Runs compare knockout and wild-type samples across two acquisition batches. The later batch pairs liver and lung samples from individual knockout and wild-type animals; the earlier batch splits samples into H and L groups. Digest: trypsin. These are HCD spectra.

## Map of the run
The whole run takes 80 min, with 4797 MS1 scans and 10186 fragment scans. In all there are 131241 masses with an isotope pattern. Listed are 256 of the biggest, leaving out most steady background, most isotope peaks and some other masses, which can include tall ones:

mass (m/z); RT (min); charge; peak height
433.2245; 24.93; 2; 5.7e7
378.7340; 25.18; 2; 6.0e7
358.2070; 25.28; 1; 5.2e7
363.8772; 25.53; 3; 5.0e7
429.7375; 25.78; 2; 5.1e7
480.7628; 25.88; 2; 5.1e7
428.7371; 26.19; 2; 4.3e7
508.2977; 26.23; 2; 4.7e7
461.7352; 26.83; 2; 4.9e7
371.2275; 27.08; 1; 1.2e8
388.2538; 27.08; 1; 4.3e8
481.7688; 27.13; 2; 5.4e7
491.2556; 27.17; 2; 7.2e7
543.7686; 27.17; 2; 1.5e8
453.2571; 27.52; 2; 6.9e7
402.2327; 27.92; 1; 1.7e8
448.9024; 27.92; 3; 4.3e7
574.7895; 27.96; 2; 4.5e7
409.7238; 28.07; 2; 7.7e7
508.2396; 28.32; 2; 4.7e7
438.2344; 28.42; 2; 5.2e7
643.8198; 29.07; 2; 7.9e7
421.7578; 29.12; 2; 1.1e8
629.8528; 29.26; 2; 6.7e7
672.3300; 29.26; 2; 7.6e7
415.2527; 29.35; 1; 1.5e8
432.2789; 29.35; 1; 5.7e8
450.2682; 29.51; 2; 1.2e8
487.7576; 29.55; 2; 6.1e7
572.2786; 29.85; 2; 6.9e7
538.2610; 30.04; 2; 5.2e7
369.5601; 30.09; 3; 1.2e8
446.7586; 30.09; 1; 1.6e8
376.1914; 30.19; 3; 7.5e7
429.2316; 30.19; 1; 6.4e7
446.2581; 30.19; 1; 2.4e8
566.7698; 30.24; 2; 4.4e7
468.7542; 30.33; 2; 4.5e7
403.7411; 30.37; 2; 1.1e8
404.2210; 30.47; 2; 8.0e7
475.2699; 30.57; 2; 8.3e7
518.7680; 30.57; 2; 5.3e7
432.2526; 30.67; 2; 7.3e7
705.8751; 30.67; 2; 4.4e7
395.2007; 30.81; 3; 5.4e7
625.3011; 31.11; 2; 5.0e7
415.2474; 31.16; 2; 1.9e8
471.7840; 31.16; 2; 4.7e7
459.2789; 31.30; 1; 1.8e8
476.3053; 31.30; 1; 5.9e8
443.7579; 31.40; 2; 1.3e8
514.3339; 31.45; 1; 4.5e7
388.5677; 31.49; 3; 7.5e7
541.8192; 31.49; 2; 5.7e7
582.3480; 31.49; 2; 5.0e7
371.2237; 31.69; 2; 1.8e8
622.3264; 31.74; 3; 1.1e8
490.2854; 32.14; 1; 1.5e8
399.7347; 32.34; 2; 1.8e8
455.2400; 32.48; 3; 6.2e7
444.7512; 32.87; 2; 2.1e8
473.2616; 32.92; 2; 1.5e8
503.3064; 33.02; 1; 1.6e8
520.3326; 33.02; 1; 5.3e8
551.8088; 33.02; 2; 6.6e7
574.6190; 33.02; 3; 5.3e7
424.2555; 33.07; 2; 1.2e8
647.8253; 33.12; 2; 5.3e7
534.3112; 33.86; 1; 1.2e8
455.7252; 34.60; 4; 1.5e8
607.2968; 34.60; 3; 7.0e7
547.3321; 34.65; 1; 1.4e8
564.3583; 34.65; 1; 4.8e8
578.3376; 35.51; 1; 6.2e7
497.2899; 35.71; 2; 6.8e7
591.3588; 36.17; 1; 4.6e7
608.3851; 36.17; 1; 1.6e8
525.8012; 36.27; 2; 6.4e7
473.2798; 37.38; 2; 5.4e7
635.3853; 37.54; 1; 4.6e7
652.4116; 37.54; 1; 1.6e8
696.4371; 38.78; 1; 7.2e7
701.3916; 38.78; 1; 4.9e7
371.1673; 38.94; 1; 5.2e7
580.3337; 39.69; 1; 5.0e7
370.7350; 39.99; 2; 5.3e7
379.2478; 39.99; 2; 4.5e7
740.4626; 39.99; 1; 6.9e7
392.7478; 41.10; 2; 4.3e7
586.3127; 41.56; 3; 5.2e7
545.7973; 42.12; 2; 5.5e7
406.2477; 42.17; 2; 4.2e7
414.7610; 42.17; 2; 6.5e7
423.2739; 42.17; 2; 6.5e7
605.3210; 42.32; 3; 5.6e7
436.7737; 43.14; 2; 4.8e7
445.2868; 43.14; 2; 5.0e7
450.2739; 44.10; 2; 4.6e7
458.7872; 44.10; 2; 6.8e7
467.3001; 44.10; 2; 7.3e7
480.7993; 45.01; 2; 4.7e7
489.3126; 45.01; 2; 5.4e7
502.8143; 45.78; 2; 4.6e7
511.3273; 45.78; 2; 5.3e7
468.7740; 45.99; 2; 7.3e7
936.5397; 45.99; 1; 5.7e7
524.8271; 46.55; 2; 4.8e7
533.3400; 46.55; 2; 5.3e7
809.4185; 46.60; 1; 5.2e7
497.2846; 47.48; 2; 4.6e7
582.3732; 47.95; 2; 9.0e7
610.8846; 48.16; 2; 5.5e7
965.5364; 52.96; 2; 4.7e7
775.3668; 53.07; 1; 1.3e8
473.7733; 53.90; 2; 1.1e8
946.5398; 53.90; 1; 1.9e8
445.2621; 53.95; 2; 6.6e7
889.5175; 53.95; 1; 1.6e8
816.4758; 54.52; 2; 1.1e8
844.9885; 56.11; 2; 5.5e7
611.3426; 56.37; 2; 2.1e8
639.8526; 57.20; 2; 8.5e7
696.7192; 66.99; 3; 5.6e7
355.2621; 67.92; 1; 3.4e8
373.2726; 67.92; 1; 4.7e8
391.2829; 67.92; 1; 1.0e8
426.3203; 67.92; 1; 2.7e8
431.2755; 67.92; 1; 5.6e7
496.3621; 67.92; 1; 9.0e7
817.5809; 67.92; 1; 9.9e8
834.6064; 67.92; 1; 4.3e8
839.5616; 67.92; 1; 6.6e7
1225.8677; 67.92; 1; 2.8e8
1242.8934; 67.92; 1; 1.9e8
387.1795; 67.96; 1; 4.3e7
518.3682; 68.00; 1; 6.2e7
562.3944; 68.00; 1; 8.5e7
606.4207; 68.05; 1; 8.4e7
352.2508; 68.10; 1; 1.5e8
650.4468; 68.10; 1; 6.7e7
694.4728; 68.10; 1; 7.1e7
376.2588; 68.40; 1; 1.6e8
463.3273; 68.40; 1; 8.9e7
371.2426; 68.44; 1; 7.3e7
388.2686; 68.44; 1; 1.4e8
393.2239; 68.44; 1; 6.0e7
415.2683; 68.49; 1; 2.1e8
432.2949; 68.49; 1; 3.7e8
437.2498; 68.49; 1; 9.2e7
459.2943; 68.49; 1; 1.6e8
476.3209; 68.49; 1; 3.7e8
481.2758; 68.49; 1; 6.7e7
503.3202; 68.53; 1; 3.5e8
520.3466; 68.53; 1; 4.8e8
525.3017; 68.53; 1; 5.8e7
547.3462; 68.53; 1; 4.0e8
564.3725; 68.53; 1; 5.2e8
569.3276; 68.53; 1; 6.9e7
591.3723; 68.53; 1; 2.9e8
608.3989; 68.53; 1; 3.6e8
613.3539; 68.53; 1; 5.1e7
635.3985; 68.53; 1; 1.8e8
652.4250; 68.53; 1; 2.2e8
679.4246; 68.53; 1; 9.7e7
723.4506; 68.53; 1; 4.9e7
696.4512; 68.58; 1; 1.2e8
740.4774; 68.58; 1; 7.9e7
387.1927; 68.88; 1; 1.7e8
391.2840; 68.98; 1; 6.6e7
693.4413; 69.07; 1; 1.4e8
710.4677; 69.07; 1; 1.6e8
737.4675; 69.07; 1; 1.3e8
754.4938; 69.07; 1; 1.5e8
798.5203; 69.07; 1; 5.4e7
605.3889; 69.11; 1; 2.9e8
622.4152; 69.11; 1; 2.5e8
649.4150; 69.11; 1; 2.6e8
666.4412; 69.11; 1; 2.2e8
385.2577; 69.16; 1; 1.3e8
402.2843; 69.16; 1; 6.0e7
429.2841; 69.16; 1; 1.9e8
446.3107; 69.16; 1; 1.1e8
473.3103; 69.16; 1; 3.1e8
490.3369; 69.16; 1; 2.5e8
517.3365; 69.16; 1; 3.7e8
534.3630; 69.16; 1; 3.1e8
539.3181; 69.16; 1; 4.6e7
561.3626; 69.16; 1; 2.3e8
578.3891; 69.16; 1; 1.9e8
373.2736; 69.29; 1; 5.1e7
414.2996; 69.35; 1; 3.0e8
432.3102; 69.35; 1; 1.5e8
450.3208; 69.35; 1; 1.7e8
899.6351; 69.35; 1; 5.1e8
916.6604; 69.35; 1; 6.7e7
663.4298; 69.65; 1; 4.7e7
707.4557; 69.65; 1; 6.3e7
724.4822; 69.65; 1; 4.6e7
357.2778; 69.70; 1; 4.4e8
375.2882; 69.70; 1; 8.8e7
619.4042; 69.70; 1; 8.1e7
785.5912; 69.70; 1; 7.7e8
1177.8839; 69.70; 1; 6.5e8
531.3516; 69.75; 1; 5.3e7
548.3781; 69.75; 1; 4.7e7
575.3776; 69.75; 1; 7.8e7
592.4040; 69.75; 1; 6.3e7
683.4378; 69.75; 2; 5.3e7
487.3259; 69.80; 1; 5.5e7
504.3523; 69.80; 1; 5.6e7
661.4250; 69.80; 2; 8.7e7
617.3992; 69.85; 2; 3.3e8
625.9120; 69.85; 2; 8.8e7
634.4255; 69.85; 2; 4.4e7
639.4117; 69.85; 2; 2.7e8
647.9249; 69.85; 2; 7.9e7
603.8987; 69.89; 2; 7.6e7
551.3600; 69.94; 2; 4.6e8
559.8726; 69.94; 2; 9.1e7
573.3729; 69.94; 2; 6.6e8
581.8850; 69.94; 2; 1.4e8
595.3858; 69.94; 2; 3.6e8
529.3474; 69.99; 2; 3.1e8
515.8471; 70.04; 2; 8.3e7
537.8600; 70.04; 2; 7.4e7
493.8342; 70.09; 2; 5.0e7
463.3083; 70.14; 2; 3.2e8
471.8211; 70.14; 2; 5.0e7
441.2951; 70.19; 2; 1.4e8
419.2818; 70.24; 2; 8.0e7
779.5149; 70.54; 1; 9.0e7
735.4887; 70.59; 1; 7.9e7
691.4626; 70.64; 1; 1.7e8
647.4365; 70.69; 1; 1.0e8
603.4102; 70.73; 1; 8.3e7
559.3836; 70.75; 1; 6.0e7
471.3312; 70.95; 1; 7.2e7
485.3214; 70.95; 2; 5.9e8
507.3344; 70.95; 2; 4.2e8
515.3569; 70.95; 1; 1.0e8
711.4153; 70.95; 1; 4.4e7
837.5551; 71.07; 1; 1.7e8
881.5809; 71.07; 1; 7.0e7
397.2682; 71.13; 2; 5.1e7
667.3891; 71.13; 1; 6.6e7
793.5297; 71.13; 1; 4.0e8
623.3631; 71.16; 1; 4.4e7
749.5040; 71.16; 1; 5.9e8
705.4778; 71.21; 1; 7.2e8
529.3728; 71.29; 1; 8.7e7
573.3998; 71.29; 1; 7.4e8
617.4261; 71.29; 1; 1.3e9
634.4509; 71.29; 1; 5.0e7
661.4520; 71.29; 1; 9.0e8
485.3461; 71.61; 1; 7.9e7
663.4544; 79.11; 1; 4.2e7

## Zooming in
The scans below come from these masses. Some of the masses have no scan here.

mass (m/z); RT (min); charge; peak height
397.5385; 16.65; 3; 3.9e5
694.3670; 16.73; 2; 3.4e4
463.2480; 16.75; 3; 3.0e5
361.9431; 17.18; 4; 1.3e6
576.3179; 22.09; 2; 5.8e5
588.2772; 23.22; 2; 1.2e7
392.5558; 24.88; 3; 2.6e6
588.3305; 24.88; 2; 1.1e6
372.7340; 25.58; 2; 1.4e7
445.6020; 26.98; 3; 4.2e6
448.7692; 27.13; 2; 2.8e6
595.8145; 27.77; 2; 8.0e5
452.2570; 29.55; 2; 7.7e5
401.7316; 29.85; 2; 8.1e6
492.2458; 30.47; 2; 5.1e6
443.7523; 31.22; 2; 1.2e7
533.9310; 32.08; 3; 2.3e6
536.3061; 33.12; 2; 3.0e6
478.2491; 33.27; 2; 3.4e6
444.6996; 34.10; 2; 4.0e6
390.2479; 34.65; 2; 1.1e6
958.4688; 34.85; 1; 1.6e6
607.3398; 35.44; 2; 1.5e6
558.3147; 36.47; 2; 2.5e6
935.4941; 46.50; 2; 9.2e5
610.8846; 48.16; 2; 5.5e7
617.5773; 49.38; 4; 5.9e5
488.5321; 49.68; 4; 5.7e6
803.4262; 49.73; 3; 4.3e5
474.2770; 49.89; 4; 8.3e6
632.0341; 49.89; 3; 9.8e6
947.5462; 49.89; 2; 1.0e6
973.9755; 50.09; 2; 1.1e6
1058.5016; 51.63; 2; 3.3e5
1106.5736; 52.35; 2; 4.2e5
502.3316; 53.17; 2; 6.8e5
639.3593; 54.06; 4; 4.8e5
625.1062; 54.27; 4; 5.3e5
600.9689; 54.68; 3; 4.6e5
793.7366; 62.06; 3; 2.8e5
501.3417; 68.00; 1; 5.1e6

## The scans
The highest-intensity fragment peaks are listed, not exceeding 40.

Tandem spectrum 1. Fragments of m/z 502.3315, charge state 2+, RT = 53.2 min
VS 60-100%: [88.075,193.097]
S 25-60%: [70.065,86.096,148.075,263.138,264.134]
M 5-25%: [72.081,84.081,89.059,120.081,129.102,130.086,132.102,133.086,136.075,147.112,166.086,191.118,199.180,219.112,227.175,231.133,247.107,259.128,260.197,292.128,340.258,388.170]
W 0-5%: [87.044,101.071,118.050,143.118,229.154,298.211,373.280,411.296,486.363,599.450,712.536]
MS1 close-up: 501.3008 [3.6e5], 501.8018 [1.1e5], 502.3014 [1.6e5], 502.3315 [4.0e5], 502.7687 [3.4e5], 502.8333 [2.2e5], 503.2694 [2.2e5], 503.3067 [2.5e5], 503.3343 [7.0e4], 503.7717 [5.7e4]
Possible sequences:
* (+57.02)-YALLLLLK [0.75]
* other [0.25]
Matched peaks: 193.097 is a1, 86.096 is immonium L/I, 264.134 is a2, 136.075 is immonium Y, 227.175 is internal LL, 340.258 is internal LLL, 129.102 is y1-H2O, 292.128 is b2, 147.112 is y1, 130.086 is y1-NH3, 84.081 is immonium K-NH3, 199.180 is internal LL-CO, 260.197 is y2, 373.280 is y3, 712.536 is y6, 599.450 is y5, 298.211 is internal ALL, 411.296 is internal ALLL, 486.363 is y4

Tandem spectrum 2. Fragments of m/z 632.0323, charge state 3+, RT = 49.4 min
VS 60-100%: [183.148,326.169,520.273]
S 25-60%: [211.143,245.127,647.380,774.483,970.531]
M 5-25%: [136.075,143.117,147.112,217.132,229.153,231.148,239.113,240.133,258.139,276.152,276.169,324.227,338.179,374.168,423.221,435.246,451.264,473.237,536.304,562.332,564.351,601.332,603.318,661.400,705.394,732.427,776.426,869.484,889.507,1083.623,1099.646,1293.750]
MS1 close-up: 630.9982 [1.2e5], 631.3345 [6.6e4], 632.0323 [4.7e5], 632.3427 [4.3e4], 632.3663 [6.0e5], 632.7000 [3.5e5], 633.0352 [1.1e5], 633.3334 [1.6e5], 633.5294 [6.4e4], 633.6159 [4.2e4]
Possible sequences:
* KFPLDPLITHVLPFEK [0.99]
Matched peaks: 326.169 is internal PLD, 520.273 is y4, 970.531 is y8, 647.380 is y11 2+, 1293.750 is y11, 374.168 is internal PFE, 661.400 is internal PLITHV, 732.427 is y6, 338.179 is internal THV, 869.484 is y7, 147.112 is y1, 451.264 is internal ITHV, 423.221 is y3, 562.332 is internal PLITH, 473.237 is internal FPLD, 324.227 is internal PLI, 276.169 is b2, 1083.623 is y9, 435.246 is y7 2+, 601.332 is b5, 276.152 is y2, 536.304 is internal PLDPL

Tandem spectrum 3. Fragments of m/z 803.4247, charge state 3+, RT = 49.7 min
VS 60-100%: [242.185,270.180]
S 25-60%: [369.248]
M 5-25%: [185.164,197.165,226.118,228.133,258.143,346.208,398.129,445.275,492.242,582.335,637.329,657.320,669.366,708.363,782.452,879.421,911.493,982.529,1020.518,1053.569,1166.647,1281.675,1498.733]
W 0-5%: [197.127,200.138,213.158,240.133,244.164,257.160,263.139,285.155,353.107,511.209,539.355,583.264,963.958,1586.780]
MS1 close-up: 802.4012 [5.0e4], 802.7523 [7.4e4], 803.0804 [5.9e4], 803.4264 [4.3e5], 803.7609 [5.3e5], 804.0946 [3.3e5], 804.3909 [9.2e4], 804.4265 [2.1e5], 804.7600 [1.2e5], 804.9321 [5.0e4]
Possible sequences:
* (+57.02)-VLVIGLGNSGC(+57.02)DIAAELSHVAQK [0.70]
* other [0.30]
Matched peaks: 242.185 is a2, 270.180 is b2, 369.248 is b3, 1053.569 is y10, 346.208 is y3, 982.529 is y9, 669.366 is y6, 445.275 is y4, 782.452 is y7, 911.493 is y8, 582.335 is y5, 258.143 is y2-NH3, 185.164 is internal LV-CO, 1166.647 is y11, 1498.733 is y14, 1281.675 is y12, 228.133 is internal GLG, 1020.518 is y20 2+, 963.958 is y19 2+, 213.158 is internal LV, 539.355 is b5, 285.155 is internal LGN, 257.160 is y2-H2O

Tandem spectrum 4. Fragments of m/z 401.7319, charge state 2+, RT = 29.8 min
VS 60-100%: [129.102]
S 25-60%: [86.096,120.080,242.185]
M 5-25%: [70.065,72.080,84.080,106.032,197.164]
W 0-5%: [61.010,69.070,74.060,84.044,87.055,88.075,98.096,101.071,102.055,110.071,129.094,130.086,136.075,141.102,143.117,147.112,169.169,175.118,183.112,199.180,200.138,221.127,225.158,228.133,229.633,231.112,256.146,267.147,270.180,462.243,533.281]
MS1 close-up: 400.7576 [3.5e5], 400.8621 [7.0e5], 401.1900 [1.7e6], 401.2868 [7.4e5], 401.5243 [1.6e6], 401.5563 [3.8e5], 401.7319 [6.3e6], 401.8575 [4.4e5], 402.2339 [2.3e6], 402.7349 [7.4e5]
Possible sequences: unidentified

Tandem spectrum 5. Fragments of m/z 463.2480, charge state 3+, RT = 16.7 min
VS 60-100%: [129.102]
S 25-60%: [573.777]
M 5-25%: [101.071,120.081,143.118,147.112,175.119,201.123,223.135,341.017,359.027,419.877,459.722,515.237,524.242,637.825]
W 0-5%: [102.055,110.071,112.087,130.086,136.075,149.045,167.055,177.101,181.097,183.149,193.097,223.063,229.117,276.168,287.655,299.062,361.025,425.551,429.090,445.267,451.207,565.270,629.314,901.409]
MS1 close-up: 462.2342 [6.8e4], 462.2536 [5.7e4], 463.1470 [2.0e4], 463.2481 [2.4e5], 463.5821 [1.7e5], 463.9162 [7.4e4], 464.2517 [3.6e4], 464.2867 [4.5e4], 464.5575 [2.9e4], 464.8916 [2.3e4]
Possible sequences:
* IKVENTEENRR [0.99]
Matched peaks: 573.777 is y9 2+, 175.119 is y1, 637.825 is y10 2+, 459.722 is y7 2+, 524.242 is y8 2+, 515.237 is y8-H2O 2+, 223.135 is y3 2+, 112.087 is immonium R-NH3, 425.551 is y10 3+, 565.270 is y9-NH3 2+, 102.055 is immonium E, 451.207 is y7-NH3 2+, 629.314 is y10-NH3 2+, 901.409 is y7-NH3, 287.655 is y4 2+

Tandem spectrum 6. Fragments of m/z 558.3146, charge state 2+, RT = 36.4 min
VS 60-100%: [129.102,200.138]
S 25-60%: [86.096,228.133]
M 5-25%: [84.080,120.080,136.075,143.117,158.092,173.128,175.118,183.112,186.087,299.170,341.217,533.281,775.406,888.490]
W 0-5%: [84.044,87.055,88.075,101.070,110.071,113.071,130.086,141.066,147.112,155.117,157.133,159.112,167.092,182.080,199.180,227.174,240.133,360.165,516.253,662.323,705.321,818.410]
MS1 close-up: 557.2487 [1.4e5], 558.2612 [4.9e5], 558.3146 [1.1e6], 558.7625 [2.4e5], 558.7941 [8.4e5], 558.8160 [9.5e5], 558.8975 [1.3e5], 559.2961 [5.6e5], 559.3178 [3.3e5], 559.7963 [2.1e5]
Possible sequences:
* (+57.02)-VAIIEPGGFR [0.70]
* other [0.30]
Matched peaks: 129.102 is a1, 200.138 is a2, 228.133 is b2, 86.096 is immonium L/I, 533.281 is y5, 158.092 is y1-NH3, 120.080 is immonium F, 175.118 is y1, 341.217 is b3, 775.406 is y7, 888.490 is y8, 199.180 is internal II-CO, 662.323 is y6, 84.044 is immonium E-H2O, 227.174 is internal II, 516.253 is y5-NH3

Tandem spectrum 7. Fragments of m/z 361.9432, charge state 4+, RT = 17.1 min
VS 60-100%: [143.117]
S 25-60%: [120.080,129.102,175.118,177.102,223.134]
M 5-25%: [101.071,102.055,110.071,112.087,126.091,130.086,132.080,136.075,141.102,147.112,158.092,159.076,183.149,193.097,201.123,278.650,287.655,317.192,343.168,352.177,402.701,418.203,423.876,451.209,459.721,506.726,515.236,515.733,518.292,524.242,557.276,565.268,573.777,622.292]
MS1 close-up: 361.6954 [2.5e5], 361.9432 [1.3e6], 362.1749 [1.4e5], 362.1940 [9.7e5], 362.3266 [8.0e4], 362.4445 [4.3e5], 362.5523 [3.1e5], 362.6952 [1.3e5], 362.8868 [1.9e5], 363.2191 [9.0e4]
Compared with scan 5, this peptide measures about 57.02 Da heavier. The peaks in common include that scan's y1, y3 2+, y4 2+, y7 2+, y8 2+ and y9 2+.
Possible sequences:
* (+57.02)-IKVENTEENRR [0.75]
* other [0.25]
Matched peaks: 143.117 is a1, 175.118 is y1, 223.134 is y3 2+, 141.102 is b2-H2O 2+, 573.777 is y9 2+, 287.655 is y4 2+, 402.701 is y6 2+, 524.242 is y8 2+, 352.177 is y5 2+, 459.721 is y7 2+, 515.733 is y8-NH3 2+, 565.268 is y9-NH3 2+, 102.055 is immonium E, 515.236 is y8-H2O 2+, 451.209 is y7-NH3 2+, 112.087 is immonium R-NH3, 343.168 is y5-H2O 2+, 557.276 is y4-NH3, 158.092 is y1-NH3, 278.650 is y4-H2O 2+

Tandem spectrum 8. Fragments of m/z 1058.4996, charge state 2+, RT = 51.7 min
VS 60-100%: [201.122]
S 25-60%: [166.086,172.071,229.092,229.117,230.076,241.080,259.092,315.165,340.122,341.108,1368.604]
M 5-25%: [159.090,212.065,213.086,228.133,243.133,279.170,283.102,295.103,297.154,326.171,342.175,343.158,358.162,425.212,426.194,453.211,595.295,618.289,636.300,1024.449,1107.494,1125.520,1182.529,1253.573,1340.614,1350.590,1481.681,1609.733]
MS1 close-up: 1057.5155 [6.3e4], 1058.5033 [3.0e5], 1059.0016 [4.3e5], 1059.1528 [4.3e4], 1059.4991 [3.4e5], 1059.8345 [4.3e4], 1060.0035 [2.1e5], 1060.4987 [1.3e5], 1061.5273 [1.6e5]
Possible sequences:
* DLEEETGLHTGWIQNGGLF [0.99]
Matched peaks: 201.122 is a2, 229.092 is internal NGG, 229.117 is b2, 241.080 is internal EE-H2O, 172.071 is internal NG, 1368.604 is b12, 259.092 is internal EE, 166.086 is y1, 1481.681 is b13, 1024.449 is b9, 618.289 is y6-NH3, 1340.614 is a12, 1182.529 is b11, 279.170 is y2, 342.175 is internal NGGL, 358.162 is b3, 1609.733 is b14, 228.133 is internal GGL, 1125.520 is b10, 159.090 is immonium W, 243.133 is internal LE, 1350.590 is b12-H2O, 1107.494 is b10-H2O

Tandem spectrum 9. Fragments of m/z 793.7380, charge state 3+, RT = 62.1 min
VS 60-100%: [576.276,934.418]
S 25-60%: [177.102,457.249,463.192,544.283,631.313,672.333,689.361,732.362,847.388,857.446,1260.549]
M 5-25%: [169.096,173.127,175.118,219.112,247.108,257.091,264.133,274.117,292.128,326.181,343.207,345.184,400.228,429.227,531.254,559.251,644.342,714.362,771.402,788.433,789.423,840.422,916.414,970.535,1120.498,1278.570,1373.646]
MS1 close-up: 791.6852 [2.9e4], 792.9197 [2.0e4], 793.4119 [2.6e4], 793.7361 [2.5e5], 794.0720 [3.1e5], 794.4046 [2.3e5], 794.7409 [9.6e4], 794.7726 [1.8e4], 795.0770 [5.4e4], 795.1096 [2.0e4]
Possible sequences:
* (+57.02)-FSGNLLVSLLGTWSDTSSGGPAR [0.60]
* other [0.40]
Matched peaks: 576.276 is b5, 934.418 is y10, 177.102 is a1, 732.362 is y8, 689.361 is b6, 847.388 is y9, 463.192 is b4, 544.283 is y6, 672.333 is b6-NH3, 457.249 is y5, 631.313 is y7, 1260.549 is y13-H2O, 857.446 is b8-H2O, 1120.498 is y11, 1278.570 is y13, 788.433 is b7, 175.118 is y1, 400.228 is y4, 292.128 is b2, 343.207 is y3, 559.251 is b5-NH3, 1373.646 is y14-H2O, 274.117 is b2-H2O, 916.414 is y10-H2O, 326.181 is y3-NH3, 169.096 is internal PA, 771.402 is b7-NH3, 264.133 is a2, 970.535 is b9-H2O

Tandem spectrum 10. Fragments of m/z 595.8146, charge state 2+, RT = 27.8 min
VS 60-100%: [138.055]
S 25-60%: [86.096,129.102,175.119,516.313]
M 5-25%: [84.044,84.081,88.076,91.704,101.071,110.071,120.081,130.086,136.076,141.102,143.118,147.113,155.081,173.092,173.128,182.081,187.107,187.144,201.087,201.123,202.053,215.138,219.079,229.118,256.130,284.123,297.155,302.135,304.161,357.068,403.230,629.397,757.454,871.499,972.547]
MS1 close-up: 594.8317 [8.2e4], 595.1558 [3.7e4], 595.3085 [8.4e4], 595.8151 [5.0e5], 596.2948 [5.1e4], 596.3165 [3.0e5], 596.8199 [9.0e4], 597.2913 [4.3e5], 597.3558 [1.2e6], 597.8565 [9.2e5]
Possible sequences:
* AM(+15.99)TNQILVER [0.99]
Matched peaks: 86.096 is immonium L/I, 175.119 is y1, 516.313 is y4, 403.230 is y3, 629.397 is y5, 219.079 is b2, 304.161 is y2, 84.044 is immonium E-H2O, 101.071 is immonium Q, 972.547 is y8, 155.081 is b2-CH4SO, 871.499 is y7, 256.130 is b3-CH4SO, 757.454 is y6

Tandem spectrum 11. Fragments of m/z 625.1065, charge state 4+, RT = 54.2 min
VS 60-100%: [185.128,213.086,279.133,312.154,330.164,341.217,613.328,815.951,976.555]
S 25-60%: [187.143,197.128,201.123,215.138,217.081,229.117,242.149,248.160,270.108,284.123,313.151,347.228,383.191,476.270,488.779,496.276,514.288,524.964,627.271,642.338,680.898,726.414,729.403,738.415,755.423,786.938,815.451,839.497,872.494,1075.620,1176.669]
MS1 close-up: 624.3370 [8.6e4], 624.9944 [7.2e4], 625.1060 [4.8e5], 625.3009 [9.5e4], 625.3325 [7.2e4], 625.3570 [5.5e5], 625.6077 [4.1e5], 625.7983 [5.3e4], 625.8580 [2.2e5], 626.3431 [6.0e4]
Possible sequences:
* ALLDTLQLGPDALTVHLIHEVTK [0.99]
Matched peaks: 185.128 is b2, 613.328 is y5, 976.555 is y8, 312.154 is internal LDT-H2O, 330.164 is internal LDT, 815.951 is y15 2+ isotope, 213.086 is internal PD, 284.123 is internal PDA, 248.160 is y2, 270.108 is internal GPD, 815.451 is y15 2+, 726.414 is y6, 514.288 is b5, 1176.669 is y10, 680.898 is y12 2+, 242.149 is internal LQ, 839.497 is y7, 187.143 is internal TL-CO, 786.938 is y14 2+, 738.415 is y13 2+, 383.191 is internal LGPD, 229.117 is internal LD, 729.403 is y13-H2O 2+, 476.270 is y4, 347.228 is y3, 217.081 is internal DT, 488.779 is y8 2+, 1075.620 is y9, 197.128 is internal TL-H2O, 201.123 is internal TV, 215.138 is internal TL, 755.423 is b7, 524.964 is y14 3+, 496.276 is b5-H2O

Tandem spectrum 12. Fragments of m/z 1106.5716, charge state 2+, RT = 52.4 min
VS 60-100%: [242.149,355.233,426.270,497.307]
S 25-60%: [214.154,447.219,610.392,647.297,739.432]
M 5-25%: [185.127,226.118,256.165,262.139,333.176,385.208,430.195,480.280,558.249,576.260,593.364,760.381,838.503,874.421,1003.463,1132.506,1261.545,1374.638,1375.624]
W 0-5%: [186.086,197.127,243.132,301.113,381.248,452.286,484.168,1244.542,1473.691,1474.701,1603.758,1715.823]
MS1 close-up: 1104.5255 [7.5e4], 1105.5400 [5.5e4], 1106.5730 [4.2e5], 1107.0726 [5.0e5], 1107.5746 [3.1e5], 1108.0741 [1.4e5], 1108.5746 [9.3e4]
Possible sequences:
* (+57.02)-IAIAALEVLEEENLAENADK [0.75]
* other [0.25]
Matched peaks: 242.149 is b2, 497.307 is b5, 426.270 is b4, 355.233 is b3, 214.154 is a2, 739.432 is b7, 447.219 is y4, 610.392 is b6, 647.297 is y6, 576.260 is y5, 262.139 is y2, 874.421 is y8, 1374.638 is y12, 1261.545 is y11, 1132.506 is y10, 333.176 is y3, 1003.463 is y9, 838.503 is b8, 558.249 is y5-H2O, 430.195 is y4-NH3, 256.165 is internal AIA, 760.381 is y7, 185.127 is internal AI, 385.208 is internal AALE, 1474.701 is y13 isotope, 186.086 is internal NA, 1473.691 is y13, 1715.823 is y15, 301.113 is internal NAD, 243.132 is internal LE

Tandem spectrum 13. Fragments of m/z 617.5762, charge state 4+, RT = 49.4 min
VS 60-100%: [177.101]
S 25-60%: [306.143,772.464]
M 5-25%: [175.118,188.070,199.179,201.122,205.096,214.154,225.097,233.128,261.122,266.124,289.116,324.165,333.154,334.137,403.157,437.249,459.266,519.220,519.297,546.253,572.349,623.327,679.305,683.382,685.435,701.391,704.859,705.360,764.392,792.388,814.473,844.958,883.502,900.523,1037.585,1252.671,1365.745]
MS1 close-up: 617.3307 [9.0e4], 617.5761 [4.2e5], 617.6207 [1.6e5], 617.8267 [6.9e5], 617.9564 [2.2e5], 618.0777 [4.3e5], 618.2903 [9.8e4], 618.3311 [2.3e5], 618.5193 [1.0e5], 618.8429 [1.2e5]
Possible sequences:
* (+57.02)-FENAFLSHVISQHQSLLGNIR [0.85]
* other [0.15]
Matched peaks: 177.101 is a1, 772.464 is y7, 306.143 is a2, 459.266 is y4, 900.523 is y8, 572.349 is y5, 685.435 is y6, 175.118 is y1, 333.154 is internal NAF, 324.165 is internal SHV, 225.097 is internal SH, 883.502 is y8-NH3, 1037.585 is y9, 334.137 is b2, 1252.671 is y11, 519.297 is y9 2+, 1365.745 is y12, 683.382 is y12 2+, 844.958 is y15 2+, 519.220 is b4, 437.249 is internal LSHV, 266.124 is internal QH, 201.122 is internal LS, 205.096 is b1

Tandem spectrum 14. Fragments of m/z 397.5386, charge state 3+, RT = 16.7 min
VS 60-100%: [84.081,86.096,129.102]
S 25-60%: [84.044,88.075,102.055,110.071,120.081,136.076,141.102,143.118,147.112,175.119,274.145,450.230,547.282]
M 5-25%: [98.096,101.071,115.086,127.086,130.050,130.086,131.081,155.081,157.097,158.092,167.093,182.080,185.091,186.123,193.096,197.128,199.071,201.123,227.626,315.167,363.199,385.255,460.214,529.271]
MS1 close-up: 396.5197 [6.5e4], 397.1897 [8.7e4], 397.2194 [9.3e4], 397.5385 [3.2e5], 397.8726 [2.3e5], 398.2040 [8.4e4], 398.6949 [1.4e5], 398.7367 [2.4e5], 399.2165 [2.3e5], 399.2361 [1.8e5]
Possible sequences:
* (+57.02)-KELSEPSSTR [0.60]
* KE(+57.02)LSEPSSTR [0.10]
* other [0.30]
Same sequence; the site is what is uncertain.
Matched peaks for the leading candidate: 84.081 is immonium K-NH3, 86.096 is immonium L/I, 450.230 is y4, 175.119 is y1, 84.044 is immonium E-H2O, 102.055 is immonium E, 274.145 is y5 2+, 547.282 is y5, 363.199 is y3, 158.092 is y1-NH3, 529.271 is y5-H2O, 186.123 is b1, 315.167 is b2

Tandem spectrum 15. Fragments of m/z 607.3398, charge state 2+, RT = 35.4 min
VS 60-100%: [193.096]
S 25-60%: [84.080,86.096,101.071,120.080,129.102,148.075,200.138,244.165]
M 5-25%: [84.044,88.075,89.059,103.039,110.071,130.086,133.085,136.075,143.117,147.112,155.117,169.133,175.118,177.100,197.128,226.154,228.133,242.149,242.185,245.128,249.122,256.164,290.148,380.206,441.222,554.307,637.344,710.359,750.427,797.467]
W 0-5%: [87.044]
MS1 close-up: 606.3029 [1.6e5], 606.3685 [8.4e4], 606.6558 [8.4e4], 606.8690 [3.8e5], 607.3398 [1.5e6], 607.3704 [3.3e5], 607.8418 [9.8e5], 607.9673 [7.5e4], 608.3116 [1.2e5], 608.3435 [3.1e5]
Possible sequences:
* (+57.02)-YPVGVHFLPK [0.40]
* other [0.60]
Matched peaks: 193.096 is a1, 120.080 is immonium F, 129.102 is y1-H2O, 86.096 is immonium L/I, 244.165 is y2, 84.080 is immonium K-NH3, 136.075 is immonium Y, 147.112 is y1, 169.133 is internal PV-CO, 110.071 is immonium H, 226.154 is y2-H2O, 130.086 is y1-NH3, 797.467 is y7, 256.164 is internal VGV, 637.344 is internal PVGVHF, 197.128 is internal PV, 441.222 is internal GVHF, 710.359 is b6, 290.148 is a2

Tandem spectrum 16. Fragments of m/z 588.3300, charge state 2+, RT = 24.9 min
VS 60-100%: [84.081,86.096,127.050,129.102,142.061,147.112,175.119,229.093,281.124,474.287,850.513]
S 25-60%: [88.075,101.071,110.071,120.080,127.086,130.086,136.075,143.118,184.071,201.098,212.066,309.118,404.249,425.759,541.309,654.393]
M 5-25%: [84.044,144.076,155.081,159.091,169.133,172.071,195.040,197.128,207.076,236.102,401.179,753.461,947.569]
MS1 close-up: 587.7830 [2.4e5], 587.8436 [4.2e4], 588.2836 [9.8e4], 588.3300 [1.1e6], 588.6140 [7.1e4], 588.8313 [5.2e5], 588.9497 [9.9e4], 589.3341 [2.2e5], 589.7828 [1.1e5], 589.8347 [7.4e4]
Possible sequences:
* (+57.02)-NGPPVIHSGIK [0.85]
* other [0.15]
Matched peaks: 850.513 is y8, 129.102 is y1-H2O, 86.096 is immonium L/I, 229.093 is b2, 84.081 is immonium K-NH3, 474.287 is y9 2+, 147.112 is y1, 130.086 is y1-NH3, 654.393 is y6, 201.098 is a2, 541.309 is y5, 404.249 is y4, 110.071 is immonium H, 425.759 is y8 2+, 309.118 is b3-NH3, 127.086 is internal GP-CO, 212.066 is b2-NH3, 169.133 is internal PV-CO, 947.569 is y9, 144.076 is a1, 753.461 is y7, 172.071 is b1, 155.081 is internal GP, 197.128 is internal PV

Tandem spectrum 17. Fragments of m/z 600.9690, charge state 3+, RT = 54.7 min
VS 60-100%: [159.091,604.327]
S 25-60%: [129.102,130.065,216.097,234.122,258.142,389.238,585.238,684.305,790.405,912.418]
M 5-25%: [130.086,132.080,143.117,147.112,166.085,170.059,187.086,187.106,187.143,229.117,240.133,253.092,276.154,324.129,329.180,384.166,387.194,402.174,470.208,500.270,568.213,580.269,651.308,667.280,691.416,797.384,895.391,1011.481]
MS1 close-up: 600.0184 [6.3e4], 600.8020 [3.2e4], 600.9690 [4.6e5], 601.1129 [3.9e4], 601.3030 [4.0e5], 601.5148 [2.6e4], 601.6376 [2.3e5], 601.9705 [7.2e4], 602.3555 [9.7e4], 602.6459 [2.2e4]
Possible sequences:
* NFAHDVLDVWSQLEK [0.99]
Matched peaks: 159.091 is immonium W, 604.327 is y5, 790.405 is y6, 912.418 is b8, 684.305 is b6, 129.102 is y1-H2O, 216.097 is internal SQ, 258.142 is y2-H2O, 389.238 is y3, 585.238 is b5, 234.122 is a2, 147.112 is y1, 329.180 is internal SQL, 276.154 is y2, 253.092 is internal HD, 324.129 is internal AHD, 130.086 is y1-NH3, 387.194 is y6-NH3 2+, 229.117 is internal LD, 500.270 is y4-NH3, 1011.481 is b9, 568.213 is b5-NH3, 667.280 is b6-NH3, 797.384 is b7, 402.174 is internal WSQ, 384.166 is internal WSQ-H2O, 895.391 is b8-NH3, 470.208 is b4

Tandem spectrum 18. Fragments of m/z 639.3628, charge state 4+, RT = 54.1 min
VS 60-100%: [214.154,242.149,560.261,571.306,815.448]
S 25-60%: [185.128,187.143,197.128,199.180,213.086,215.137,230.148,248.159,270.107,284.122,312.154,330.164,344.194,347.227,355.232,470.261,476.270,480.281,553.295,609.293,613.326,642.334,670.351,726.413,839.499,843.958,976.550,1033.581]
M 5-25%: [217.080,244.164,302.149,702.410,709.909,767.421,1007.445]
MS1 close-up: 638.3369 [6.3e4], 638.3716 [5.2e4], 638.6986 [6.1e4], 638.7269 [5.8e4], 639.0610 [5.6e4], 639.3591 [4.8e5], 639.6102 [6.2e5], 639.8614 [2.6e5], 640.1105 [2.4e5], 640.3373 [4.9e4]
Possible sequences: no reliable match

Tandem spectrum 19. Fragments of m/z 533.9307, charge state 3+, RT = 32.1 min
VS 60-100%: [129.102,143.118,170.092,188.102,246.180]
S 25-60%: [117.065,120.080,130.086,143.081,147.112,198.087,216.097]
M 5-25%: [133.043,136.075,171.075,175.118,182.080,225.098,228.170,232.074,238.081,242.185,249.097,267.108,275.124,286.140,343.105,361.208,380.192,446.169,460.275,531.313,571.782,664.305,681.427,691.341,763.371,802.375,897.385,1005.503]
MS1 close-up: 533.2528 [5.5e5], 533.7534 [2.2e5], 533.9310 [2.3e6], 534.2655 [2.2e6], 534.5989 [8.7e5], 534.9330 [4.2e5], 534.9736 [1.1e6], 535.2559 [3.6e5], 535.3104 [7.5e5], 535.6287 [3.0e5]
Possible sequences:
* (+57.02)-SALEHSVQC(+57.02)AVDVK [0.75]
* other [0.25]
Matched peaks: 246.180 is y2, 188.102 is a2, 129.102 is y1-H2O, 147.112 is y1, 117.065 is a1, 130.086 is y1-NH3, 216.097 is b2, 198.087 is b2-H2O, 361.208 is y3, 691.341 is y6, 446.169 is internal C(+57.02)AVD, 1005.503 is y9, 267.108 is internal EH, 380.192 is internal LEH, 531.313 is y5, 249.097 is internal EH-H2O, 228.170 is y2-H2O, 571.782 is y10 2+, 286.140 is internal AVD, 225.098 is internal HS, 133.043 is immonium C(cam), 763.371 is b7-H2O, 802.375 is y7-NH3, 460.275 is y4, 232.074 is internal C(+57.02)A, 664.305 is b6-H2O

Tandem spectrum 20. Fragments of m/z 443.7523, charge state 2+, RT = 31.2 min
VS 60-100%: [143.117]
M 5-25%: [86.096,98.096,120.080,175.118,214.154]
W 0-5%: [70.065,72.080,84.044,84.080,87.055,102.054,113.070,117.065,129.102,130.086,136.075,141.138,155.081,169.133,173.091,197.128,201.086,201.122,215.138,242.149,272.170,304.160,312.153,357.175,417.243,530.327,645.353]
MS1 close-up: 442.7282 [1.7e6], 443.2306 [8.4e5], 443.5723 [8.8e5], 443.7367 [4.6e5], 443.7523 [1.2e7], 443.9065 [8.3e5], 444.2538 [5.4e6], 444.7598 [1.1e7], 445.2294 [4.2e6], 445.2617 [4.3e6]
Possible sequences:
* (+57.02)-LADLIER [0.75]
* other [0.25]
Matched peaks: 143.117 is a1, 86.096 is immonium L/I, 214.154 is a2, 175.118 is y1, 242.149 is b2, 530.327 is y4, 417.243 is y3, 645.353 is y5, 84.044 is immonium E-H2O, 304.160 is y2, 357.175 is b3, 102.054 is immonium E

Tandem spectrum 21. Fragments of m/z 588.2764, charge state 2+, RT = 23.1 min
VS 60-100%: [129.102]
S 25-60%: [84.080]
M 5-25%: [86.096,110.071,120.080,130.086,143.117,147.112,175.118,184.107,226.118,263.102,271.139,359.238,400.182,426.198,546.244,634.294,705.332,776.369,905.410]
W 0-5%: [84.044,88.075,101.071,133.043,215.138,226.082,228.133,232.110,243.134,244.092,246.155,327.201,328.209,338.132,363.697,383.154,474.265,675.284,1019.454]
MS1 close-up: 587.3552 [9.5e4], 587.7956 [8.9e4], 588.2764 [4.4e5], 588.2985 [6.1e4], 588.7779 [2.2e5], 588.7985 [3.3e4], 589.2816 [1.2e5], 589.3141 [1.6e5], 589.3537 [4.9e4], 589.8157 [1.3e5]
Possible sequences:
* (+57.02)-VNEAAC(+57.02)DIAR [0.85]
* other [0.15]
Matched peaks: 129.102 is a1, 705.332 is y6, 271.139 is b2, 776.369 is y7, 86.096 is immonium L/I, 175.118 is y1, 359.238 is y3, 634.294 is y5, 400.182 is b3, 905.410 is y8, 133.043 is immonium C(cam), 244.092 is internal NE, 383.154 is b3-NH3, 474.265 is y4, 84.044 is immonium E-H2O, 246.155 is y2, 1019.454 is y9, 226.082 is internal NE-H2O

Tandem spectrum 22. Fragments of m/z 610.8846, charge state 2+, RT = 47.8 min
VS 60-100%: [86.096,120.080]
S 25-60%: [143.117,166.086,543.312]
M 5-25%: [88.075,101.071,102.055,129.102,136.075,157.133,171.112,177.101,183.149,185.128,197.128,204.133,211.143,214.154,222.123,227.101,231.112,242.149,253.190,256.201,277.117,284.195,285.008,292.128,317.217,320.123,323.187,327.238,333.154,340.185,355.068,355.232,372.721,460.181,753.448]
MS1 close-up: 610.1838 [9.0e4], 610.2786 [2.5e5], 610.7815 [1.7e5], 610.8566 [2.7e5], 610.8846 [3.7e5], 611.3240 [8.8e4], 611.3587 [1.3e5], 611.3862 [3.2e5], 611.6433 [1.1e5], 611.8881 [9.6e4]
Possible sequences: no peptide assigned

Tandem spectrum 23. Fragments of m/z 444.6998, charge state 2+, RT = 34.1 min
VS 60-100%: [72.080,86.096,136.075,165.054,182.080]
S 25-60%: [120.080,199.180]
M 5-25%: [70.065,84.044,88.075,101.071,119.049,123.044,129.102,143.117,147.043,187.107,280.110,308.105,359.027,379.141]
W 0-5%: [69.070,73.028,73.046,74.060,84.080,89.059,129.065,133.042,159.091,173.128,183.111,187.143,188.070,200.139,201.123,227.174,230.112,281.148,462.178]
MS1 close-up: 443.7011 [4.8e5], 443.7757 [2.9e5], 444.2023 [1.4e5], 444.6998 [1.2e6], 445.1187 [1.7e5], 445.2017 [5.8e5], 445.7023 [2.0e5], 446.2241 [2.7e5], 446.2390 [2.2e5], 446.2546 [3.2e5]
Possible sequences:
* C(+57.02)FATQVY [0.80]
* other [0.20]
Matched peaks: 72.080 is immonium V, 182.080 is y1, 136.075 is immonium Y, 120.080 is immonium F, 84.044 is immonium Q-NH3, 280.110 is a2, 101.071 is immonium Q, 379.141 is b3, 308.105 is b2, 74.060 is immonium T, 462.178 is b4-H2O, 281.148 is y2, 133.042 is a1, 230.112 is internal TQ

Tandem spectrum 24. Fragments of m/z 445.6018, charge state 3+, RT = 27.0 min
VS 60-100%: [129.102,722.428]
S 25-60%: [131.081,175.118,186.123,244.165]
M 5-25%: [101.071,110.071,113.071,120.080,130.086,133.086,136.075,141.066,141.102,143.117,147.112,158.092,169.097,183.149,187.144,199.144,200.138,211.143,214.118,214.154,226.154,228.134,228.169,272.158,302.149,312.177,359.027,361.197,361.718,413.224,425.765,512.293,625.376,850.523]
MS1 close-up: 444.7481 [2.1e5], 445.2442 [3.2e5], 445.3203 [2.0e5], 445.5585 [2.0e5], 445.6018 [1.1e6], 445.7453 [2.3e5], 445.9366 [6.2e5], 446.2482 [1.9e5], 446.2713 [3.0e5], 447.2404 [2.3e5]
Possible sequences:
* (+57.02)-TLNVKPLVTHR [0.70]
* other [0.30]
Matched peaks: 722.428 is y6, 244.165 is a2, 131.081 is a1, 186.123 is internal NV-CO, 175.118 is y1, 158.092 is y1-NH3, 413.224 is y3, 512.293 is y4, 228.134 is internal LN, 214.118 is internal NV, 110.071 is immonium H, 183.149 is internal PL-CO, 625.376 is y5, 850.523 is y7, 200.138 is internal LN-CO, 361.718 is y6 2+, 226.154 is internal KP, 211.143 is internal PL, 272.158 is b2, 425.765 is y7 2+, 312.177 is y2, 228.169 is internal VK

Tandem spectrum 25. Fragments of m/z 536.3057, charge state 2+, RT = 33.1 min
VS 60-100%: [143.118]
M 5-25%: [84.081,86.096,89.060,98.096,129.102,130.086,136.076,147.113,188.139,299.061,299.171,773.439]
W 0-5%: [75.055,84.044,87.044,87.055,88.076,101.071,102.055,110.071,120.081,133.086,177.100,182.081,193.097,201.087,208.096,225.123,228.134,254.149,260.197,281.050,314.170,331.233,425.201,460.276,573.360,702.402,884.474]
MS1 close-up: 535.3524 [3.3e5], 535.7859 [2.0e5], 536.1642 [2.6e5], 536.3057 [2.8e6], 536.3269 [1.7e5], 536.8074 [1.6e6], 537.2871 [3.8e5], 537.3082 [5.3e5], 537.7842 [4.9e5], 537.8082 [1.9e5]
Possible sequences:
* (+57.02)-LQAEIEALK [0.75]
* other [0.25]
Matched peaks: 143.118 is a1, 86.096 is immonium L/I, 84.081 is immonium K-NH3, 129.102 is y1-H2O, 147.113 is y1, 773.439 is y7, 130.086 is y1-NH3, 299.171 is b2, 84.044 is immonium E-H2O, 101.071 is immonium Q, 331.233 is y3, 314.170 is internal AEI, 573.360 is y5, 201.087 is internal AE, 460.276 is y4, 260.197 is y2, 102.055 is immonium E, 884.474 is y8-NH3, 702.402 is y6

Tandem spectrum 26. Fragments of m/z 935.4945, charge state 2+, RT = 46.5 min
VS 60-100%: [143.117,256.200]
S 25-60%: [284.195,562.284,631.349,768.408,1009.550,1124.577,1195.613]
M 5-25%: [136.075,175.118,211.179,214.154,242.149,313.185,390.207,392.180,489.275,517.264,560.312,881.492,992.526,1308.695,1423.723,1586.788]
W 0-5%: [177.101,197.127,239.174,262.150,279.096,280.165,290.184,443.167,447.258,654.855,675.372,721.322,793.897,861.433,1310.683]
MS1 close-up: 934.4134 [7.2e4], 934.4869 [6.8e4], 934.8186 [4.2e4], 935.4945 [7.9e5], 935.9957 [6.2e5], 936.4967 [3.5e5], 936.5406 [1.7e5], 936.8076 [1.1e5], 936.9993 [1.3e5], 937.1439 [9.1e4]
Possible sequences:
* (+57.02)-LLYDLADQLHAAVGASR [0.70]
* other [0.30]
Matched peaks: 256.200 is a2, 143.117 is a1, 768.408 is y8, 284.195 is b2, 1009.550 is y10, 562.284 is b4, 1195.613 is y12, 631.349 is y7, 1124.577 is y11, 390.207 is y4, 1586.788 is y15, 560.312 is y6, 1308.695 is y13, 881.492 is y9, 1423.723 is y14, 489.275 is y5, 992.526 is y10-NH3, 136.075 is immonium Y, 392.180 is internal LYD, 175.118 is y1, 214.154 is internal QL-CO, 242.149 is internal QL, 447.258 is b3, 675.372 is b5, 861.433 is b7, 262.150 is y2, 279.096 is internal YD, 654.855 is y13 2+, 793.897 is y15 2+

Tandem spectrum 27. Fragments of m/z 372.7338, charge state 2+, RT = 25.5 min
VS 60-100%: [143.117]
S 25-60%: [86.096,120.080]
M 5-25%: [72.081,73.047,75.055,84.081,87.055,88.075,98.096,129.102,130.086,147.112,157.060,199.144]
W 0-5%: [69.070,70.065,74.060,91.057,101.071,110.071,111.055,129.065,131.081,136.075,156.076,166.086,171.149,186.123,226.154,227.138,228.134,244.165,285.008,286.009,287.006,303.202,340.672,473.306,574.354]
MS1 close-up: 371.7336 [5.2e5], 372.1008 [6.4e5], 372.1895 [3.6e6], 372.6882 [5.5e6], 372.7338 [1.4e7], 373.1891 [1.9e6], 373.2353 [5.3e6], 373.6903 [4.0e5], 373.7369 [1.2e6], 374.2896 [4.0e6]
Possible sequences:
* (+57.02)-ITGLGVK [0.75]
* other [0.25]
Matched peaks: 143.117 is a1, 86.096 is immonium L/I, 72.081 is immonium V, 129.102 is y1-H2O, 84.081 is immonium K-NH3, 147.112 is y1, 130.086 is y1-NH3, 473.306 is y5, 244.165 is a2, 303.202 is y3, 228.134 is internal GLG, 574.354 is y6, 74.060 is immonium T

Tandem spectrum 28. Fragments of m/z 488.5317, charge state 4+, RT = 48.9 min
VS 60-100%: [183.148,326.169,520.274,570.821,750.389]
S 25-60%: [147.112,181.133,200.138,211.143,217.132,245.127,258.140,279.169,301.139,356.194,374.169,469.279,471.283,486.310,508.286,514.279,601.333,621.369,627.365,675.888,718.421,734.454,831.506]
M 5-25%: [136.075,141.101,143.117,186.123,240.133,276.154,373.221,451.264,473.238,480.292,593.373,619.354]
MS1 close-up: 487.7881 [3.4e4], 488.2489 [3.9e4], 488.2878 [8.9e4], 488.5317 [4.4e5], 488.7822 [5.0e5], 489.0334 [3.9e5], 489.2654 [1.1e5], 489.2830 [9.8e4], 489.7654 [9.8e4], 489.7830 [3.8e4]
Compared with scan 2, the neutral mass is about 57.02 Da heavier. Shared peaks include scan 2's b5, y1, y2 and y4. Moved by the same mass, divided by the ion's charge: scan 2's y11 2+ to 675.888.
Possible sequences:
* KFPLDPLITH(+57.02)VLPFEK [0.70]
* other [0.30]
Matched peaks: 326.169 is internal PLD, 520.274 is y4, 570.821 is y9 2+, 147.112 is y1, 514.279 is y8 2+, 508.286 is internal ITH(+57.02)V, 601.333 is b5, 356.194 is b3-NH3, 374.169 is internal PFE, 486.310 is b4, 627.365 is y10 2+, 718.421 is internal PLITH(+57.02)V, 675.888 is y11 2+, 469.279 is b4-NH3, 276.154 is y2, 619.354 is internal PLITH(+57.02), 373.221 is b3, 473.238 is internal FPLD

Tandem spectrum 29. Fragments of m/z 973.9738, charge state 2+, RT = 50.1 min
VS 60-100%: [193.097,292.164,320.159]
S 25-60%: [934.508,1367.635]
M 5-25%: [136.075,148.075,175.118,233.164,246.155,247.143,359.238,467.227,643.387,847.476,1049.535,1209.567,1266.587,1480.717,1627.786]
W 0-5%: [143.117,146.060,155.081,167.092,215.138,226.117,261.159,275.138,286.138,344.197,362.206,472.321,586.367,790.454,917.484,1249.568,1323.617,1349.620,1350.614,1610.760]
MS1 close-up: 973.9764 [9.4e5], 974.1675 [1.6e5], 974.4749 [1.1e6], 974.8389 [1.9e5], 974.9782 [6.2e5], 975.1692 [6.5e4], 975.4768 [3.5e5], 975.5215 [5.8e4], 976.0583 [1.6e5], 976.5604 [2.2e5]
Possible sequences:
* (+57.02)-YVFITGC(+57.02)DSGFGNLLAR [0.70]
* other [0.30]
Matched peaks: 292.164 is a2, 193.097 is a1, 320.159 is b2, 934.508 is y9, 1367.635 is y13, 467.227 is b3, 1266.587 is y12, 1627.786 is y15, 247.143 is internal VF, 643.387 is y6, 1480.717 is y14, 1049.535 is y10, 847.476 is y8, 175.118 is y1, 246.155 is y2, 359.238 is y3, 233.164 is internal FI-CO, 1209.567 is y11, 136.075 is immonium Y, 362.206 is internal FIT, 790.454 is y7, 261.159 is internal FI, 472.321 is y4, 215.138 is internal IT, 1350.614 is y13-NH3, 1349.620 is y13-H2O, 586.367 is y5, 344.197 is internal FIT-H2O, 917.484 is y9-NH3, 1249.568 is y12-NH3, 1610.760 is y15-NH3

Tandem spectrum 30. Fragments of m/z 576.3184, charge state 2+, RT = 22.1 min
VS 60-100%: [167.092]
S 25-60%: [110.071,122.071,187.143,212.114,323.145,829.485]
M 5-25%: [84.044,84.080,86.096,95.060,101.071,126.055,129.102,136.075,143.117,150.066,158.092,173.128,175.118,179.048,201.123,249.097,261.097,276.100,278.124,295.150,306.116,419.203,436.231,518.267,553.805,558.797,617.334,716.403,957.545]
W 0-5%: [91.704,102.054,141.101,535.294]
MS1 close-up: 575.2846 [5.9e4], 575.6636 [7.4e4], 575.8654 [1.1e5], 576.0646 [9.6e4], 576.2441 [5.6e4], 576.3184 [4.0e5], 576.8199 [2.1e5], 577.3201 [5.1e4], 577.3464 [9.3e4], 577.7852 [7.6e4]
Possible sequences:
* (+57.02)-HQLVVGSQAR [0.75]
* H(+57.02)QLVVGSQAR [0.15]
Same sequence; the site is what is uncertain.
Matched peaks for the leading candidate: 167.092 is a1, 829.485 is y8, 323.145 is b2, 110.071 is immonium H, 716.403 is y7, 617.334 is y6, 175.118 is y1, 518.267 is y5, 86.096 is immonium L/I, 101.071 is immonium Q, 957.545 is y9, 84.044 is immonium Q-NH3, 295.150 is a2, 306.116 is b2-NH3, 158.092 is y1-NH3, 436.231 is b3, 419.203 is b3-NH3, 535.294 is b4

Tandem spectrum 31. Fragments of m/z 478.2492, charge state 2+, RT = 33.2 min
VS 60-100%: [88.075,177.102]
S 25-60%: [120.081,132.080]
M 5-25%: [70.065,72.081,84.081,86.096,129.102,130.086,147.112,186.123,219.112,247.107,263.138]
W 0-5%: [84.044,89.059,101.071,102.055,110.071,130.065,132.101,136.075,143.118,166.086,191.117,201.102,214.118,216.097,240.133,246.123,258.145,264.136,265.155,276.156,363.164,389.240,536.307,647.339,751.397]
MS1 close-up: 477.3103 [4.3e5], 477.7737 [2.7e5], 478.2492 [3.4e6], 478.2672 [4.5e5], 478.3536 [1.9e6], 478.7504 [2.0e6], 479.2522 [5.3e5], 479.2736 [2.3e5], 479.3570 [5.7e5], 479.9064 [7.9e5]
Possible sequences:
* (+57.02)-FSQFLEK [0.75]
* other [0.25]
Matched peaks: 177.102 is a1, 120.081 is immonium F, 86.096 is immonium L/I, 129.102 is y1-H2O, 84.081 is immonium K-NH3, 147.112 is y1, 130.086 is y1-NH3, 84.044 is immonium E-H2O, 258.145 is y2-H2O, 101.071 is immonium Q, 536.307 is y4, 276.156 is y2, 363.164 is internal SQF, 389.240 is y3, 264.136 is a2, 102.055 is immonium E, 751.397 is y6, 647.339 is y5-NH3

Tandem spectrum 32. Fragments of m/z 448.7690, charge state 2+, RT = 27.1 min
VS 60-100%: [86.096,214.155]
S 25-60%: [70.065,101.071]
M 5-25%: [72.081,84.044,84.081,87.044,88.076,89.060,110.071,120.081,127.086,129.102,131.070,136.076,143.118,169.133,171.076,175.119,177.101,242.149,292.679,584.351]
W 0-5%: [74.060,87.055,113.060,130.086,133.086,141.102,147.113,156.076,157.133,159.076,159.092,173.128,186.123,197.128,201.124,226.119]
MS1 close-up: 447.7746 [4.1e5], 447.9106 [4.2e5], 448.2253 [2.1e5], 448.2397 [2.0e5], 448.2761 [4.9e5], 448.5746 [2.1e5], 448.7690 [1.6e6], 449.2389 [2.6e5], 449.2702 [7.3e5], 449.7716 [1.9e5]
Possible sequences: unassigned

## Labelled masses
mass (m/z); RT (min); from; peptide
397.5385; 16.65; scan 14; (+57.02)-KELSEPSSTR (uncertain)
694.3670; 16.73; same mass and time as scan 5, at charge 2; IKVENTEENRR
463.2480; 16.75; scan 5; IKVENTEENRR
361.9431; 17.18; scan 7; (+57.02)-IKVENTEENRR (uncertain)
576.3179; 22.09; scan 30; (+57.02)-HQLVVGSQAR (site uncertain)
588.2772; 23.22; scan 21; (+57.02)-VNEAAC(+57.02)DIAR
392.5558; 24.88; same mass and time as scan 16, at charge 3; (+57.02)-NGPPVIHSGIK
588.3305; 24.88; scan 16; (+57.02)-NGPPVIHSGIK
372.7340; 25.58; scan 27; (+57.02)-ITGLGVK (uncertain)
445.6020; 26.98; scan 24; (+57.02)-TLNVKPLVTHR (uncertain)
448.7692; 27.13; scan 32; unknown
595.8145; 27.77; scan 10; AM(+15.99)TNQILVER
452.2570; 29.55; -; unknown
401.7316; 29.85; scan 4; unknown
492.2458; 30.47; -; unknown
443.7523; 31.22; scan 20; (+57.02)-LADLIER (uncertain)
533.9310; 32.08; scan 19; (+57.02)-SALEHSVQC(+57.02)AVDVK (uncertain)
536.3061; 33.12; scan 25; (+57.02)-LQAEIEALK (uncertain)
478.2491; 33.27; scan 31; (+57.02)-FSQFLEK (uncertain)
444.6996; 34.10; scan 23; C(+57.02)FATQVY (uncertain)
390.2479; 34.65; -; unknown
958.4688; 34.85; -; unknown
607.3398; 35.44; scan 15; (+57.02)-YPVGVHFLPK (only a guess)
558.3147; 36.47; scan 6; (+57.02)-VAIIEPGGFR (uncertain)
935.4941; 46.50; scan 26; (+57.02)-LLYDLADQLHAAVGASR (uncertain)
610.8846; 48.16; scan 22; unknown
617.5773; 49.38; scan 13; (+57.02)-FENAFLSHVISQHQSLLGNIR
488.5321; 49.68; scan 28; KFPLDPLITH(+57.02)VLPFEK (uncertain)
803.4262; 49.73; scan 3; (+57.02)-VLVIGLGNSGC(+57.02)DIAAELSHVAQK (uncertain)
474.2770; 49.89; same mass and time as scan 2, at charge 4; KFPLDPLITHVLPFEK
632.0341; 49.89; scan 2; KFPLDPLITHVLPFEK
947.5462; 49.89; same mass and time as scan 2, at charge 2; KFPLDPLITHVLPFEK
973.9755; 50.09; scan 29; (+57.02)-YVFITGC(+57.02)DSGFGNLLAR (uncertain)
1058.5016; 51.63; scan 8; DLEEETGLHTGWIQNGGLF
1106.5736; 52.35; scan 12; (+57.02)-IAIAALEVLEEENLAENADK (uncertain)
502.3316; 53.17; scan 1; (+57.02)-YALLLLLK (uncertain)
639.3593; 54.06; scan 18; unknown
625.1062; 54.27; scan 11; ALLDTLQLGPDALTVHLIHEVTK
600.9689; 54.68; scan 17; NFAHDVLDVWSQLEK
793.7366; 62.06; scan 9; (+57.02)-FSGNLLVSLLGTWSDTSSGGPAR (uncertain)
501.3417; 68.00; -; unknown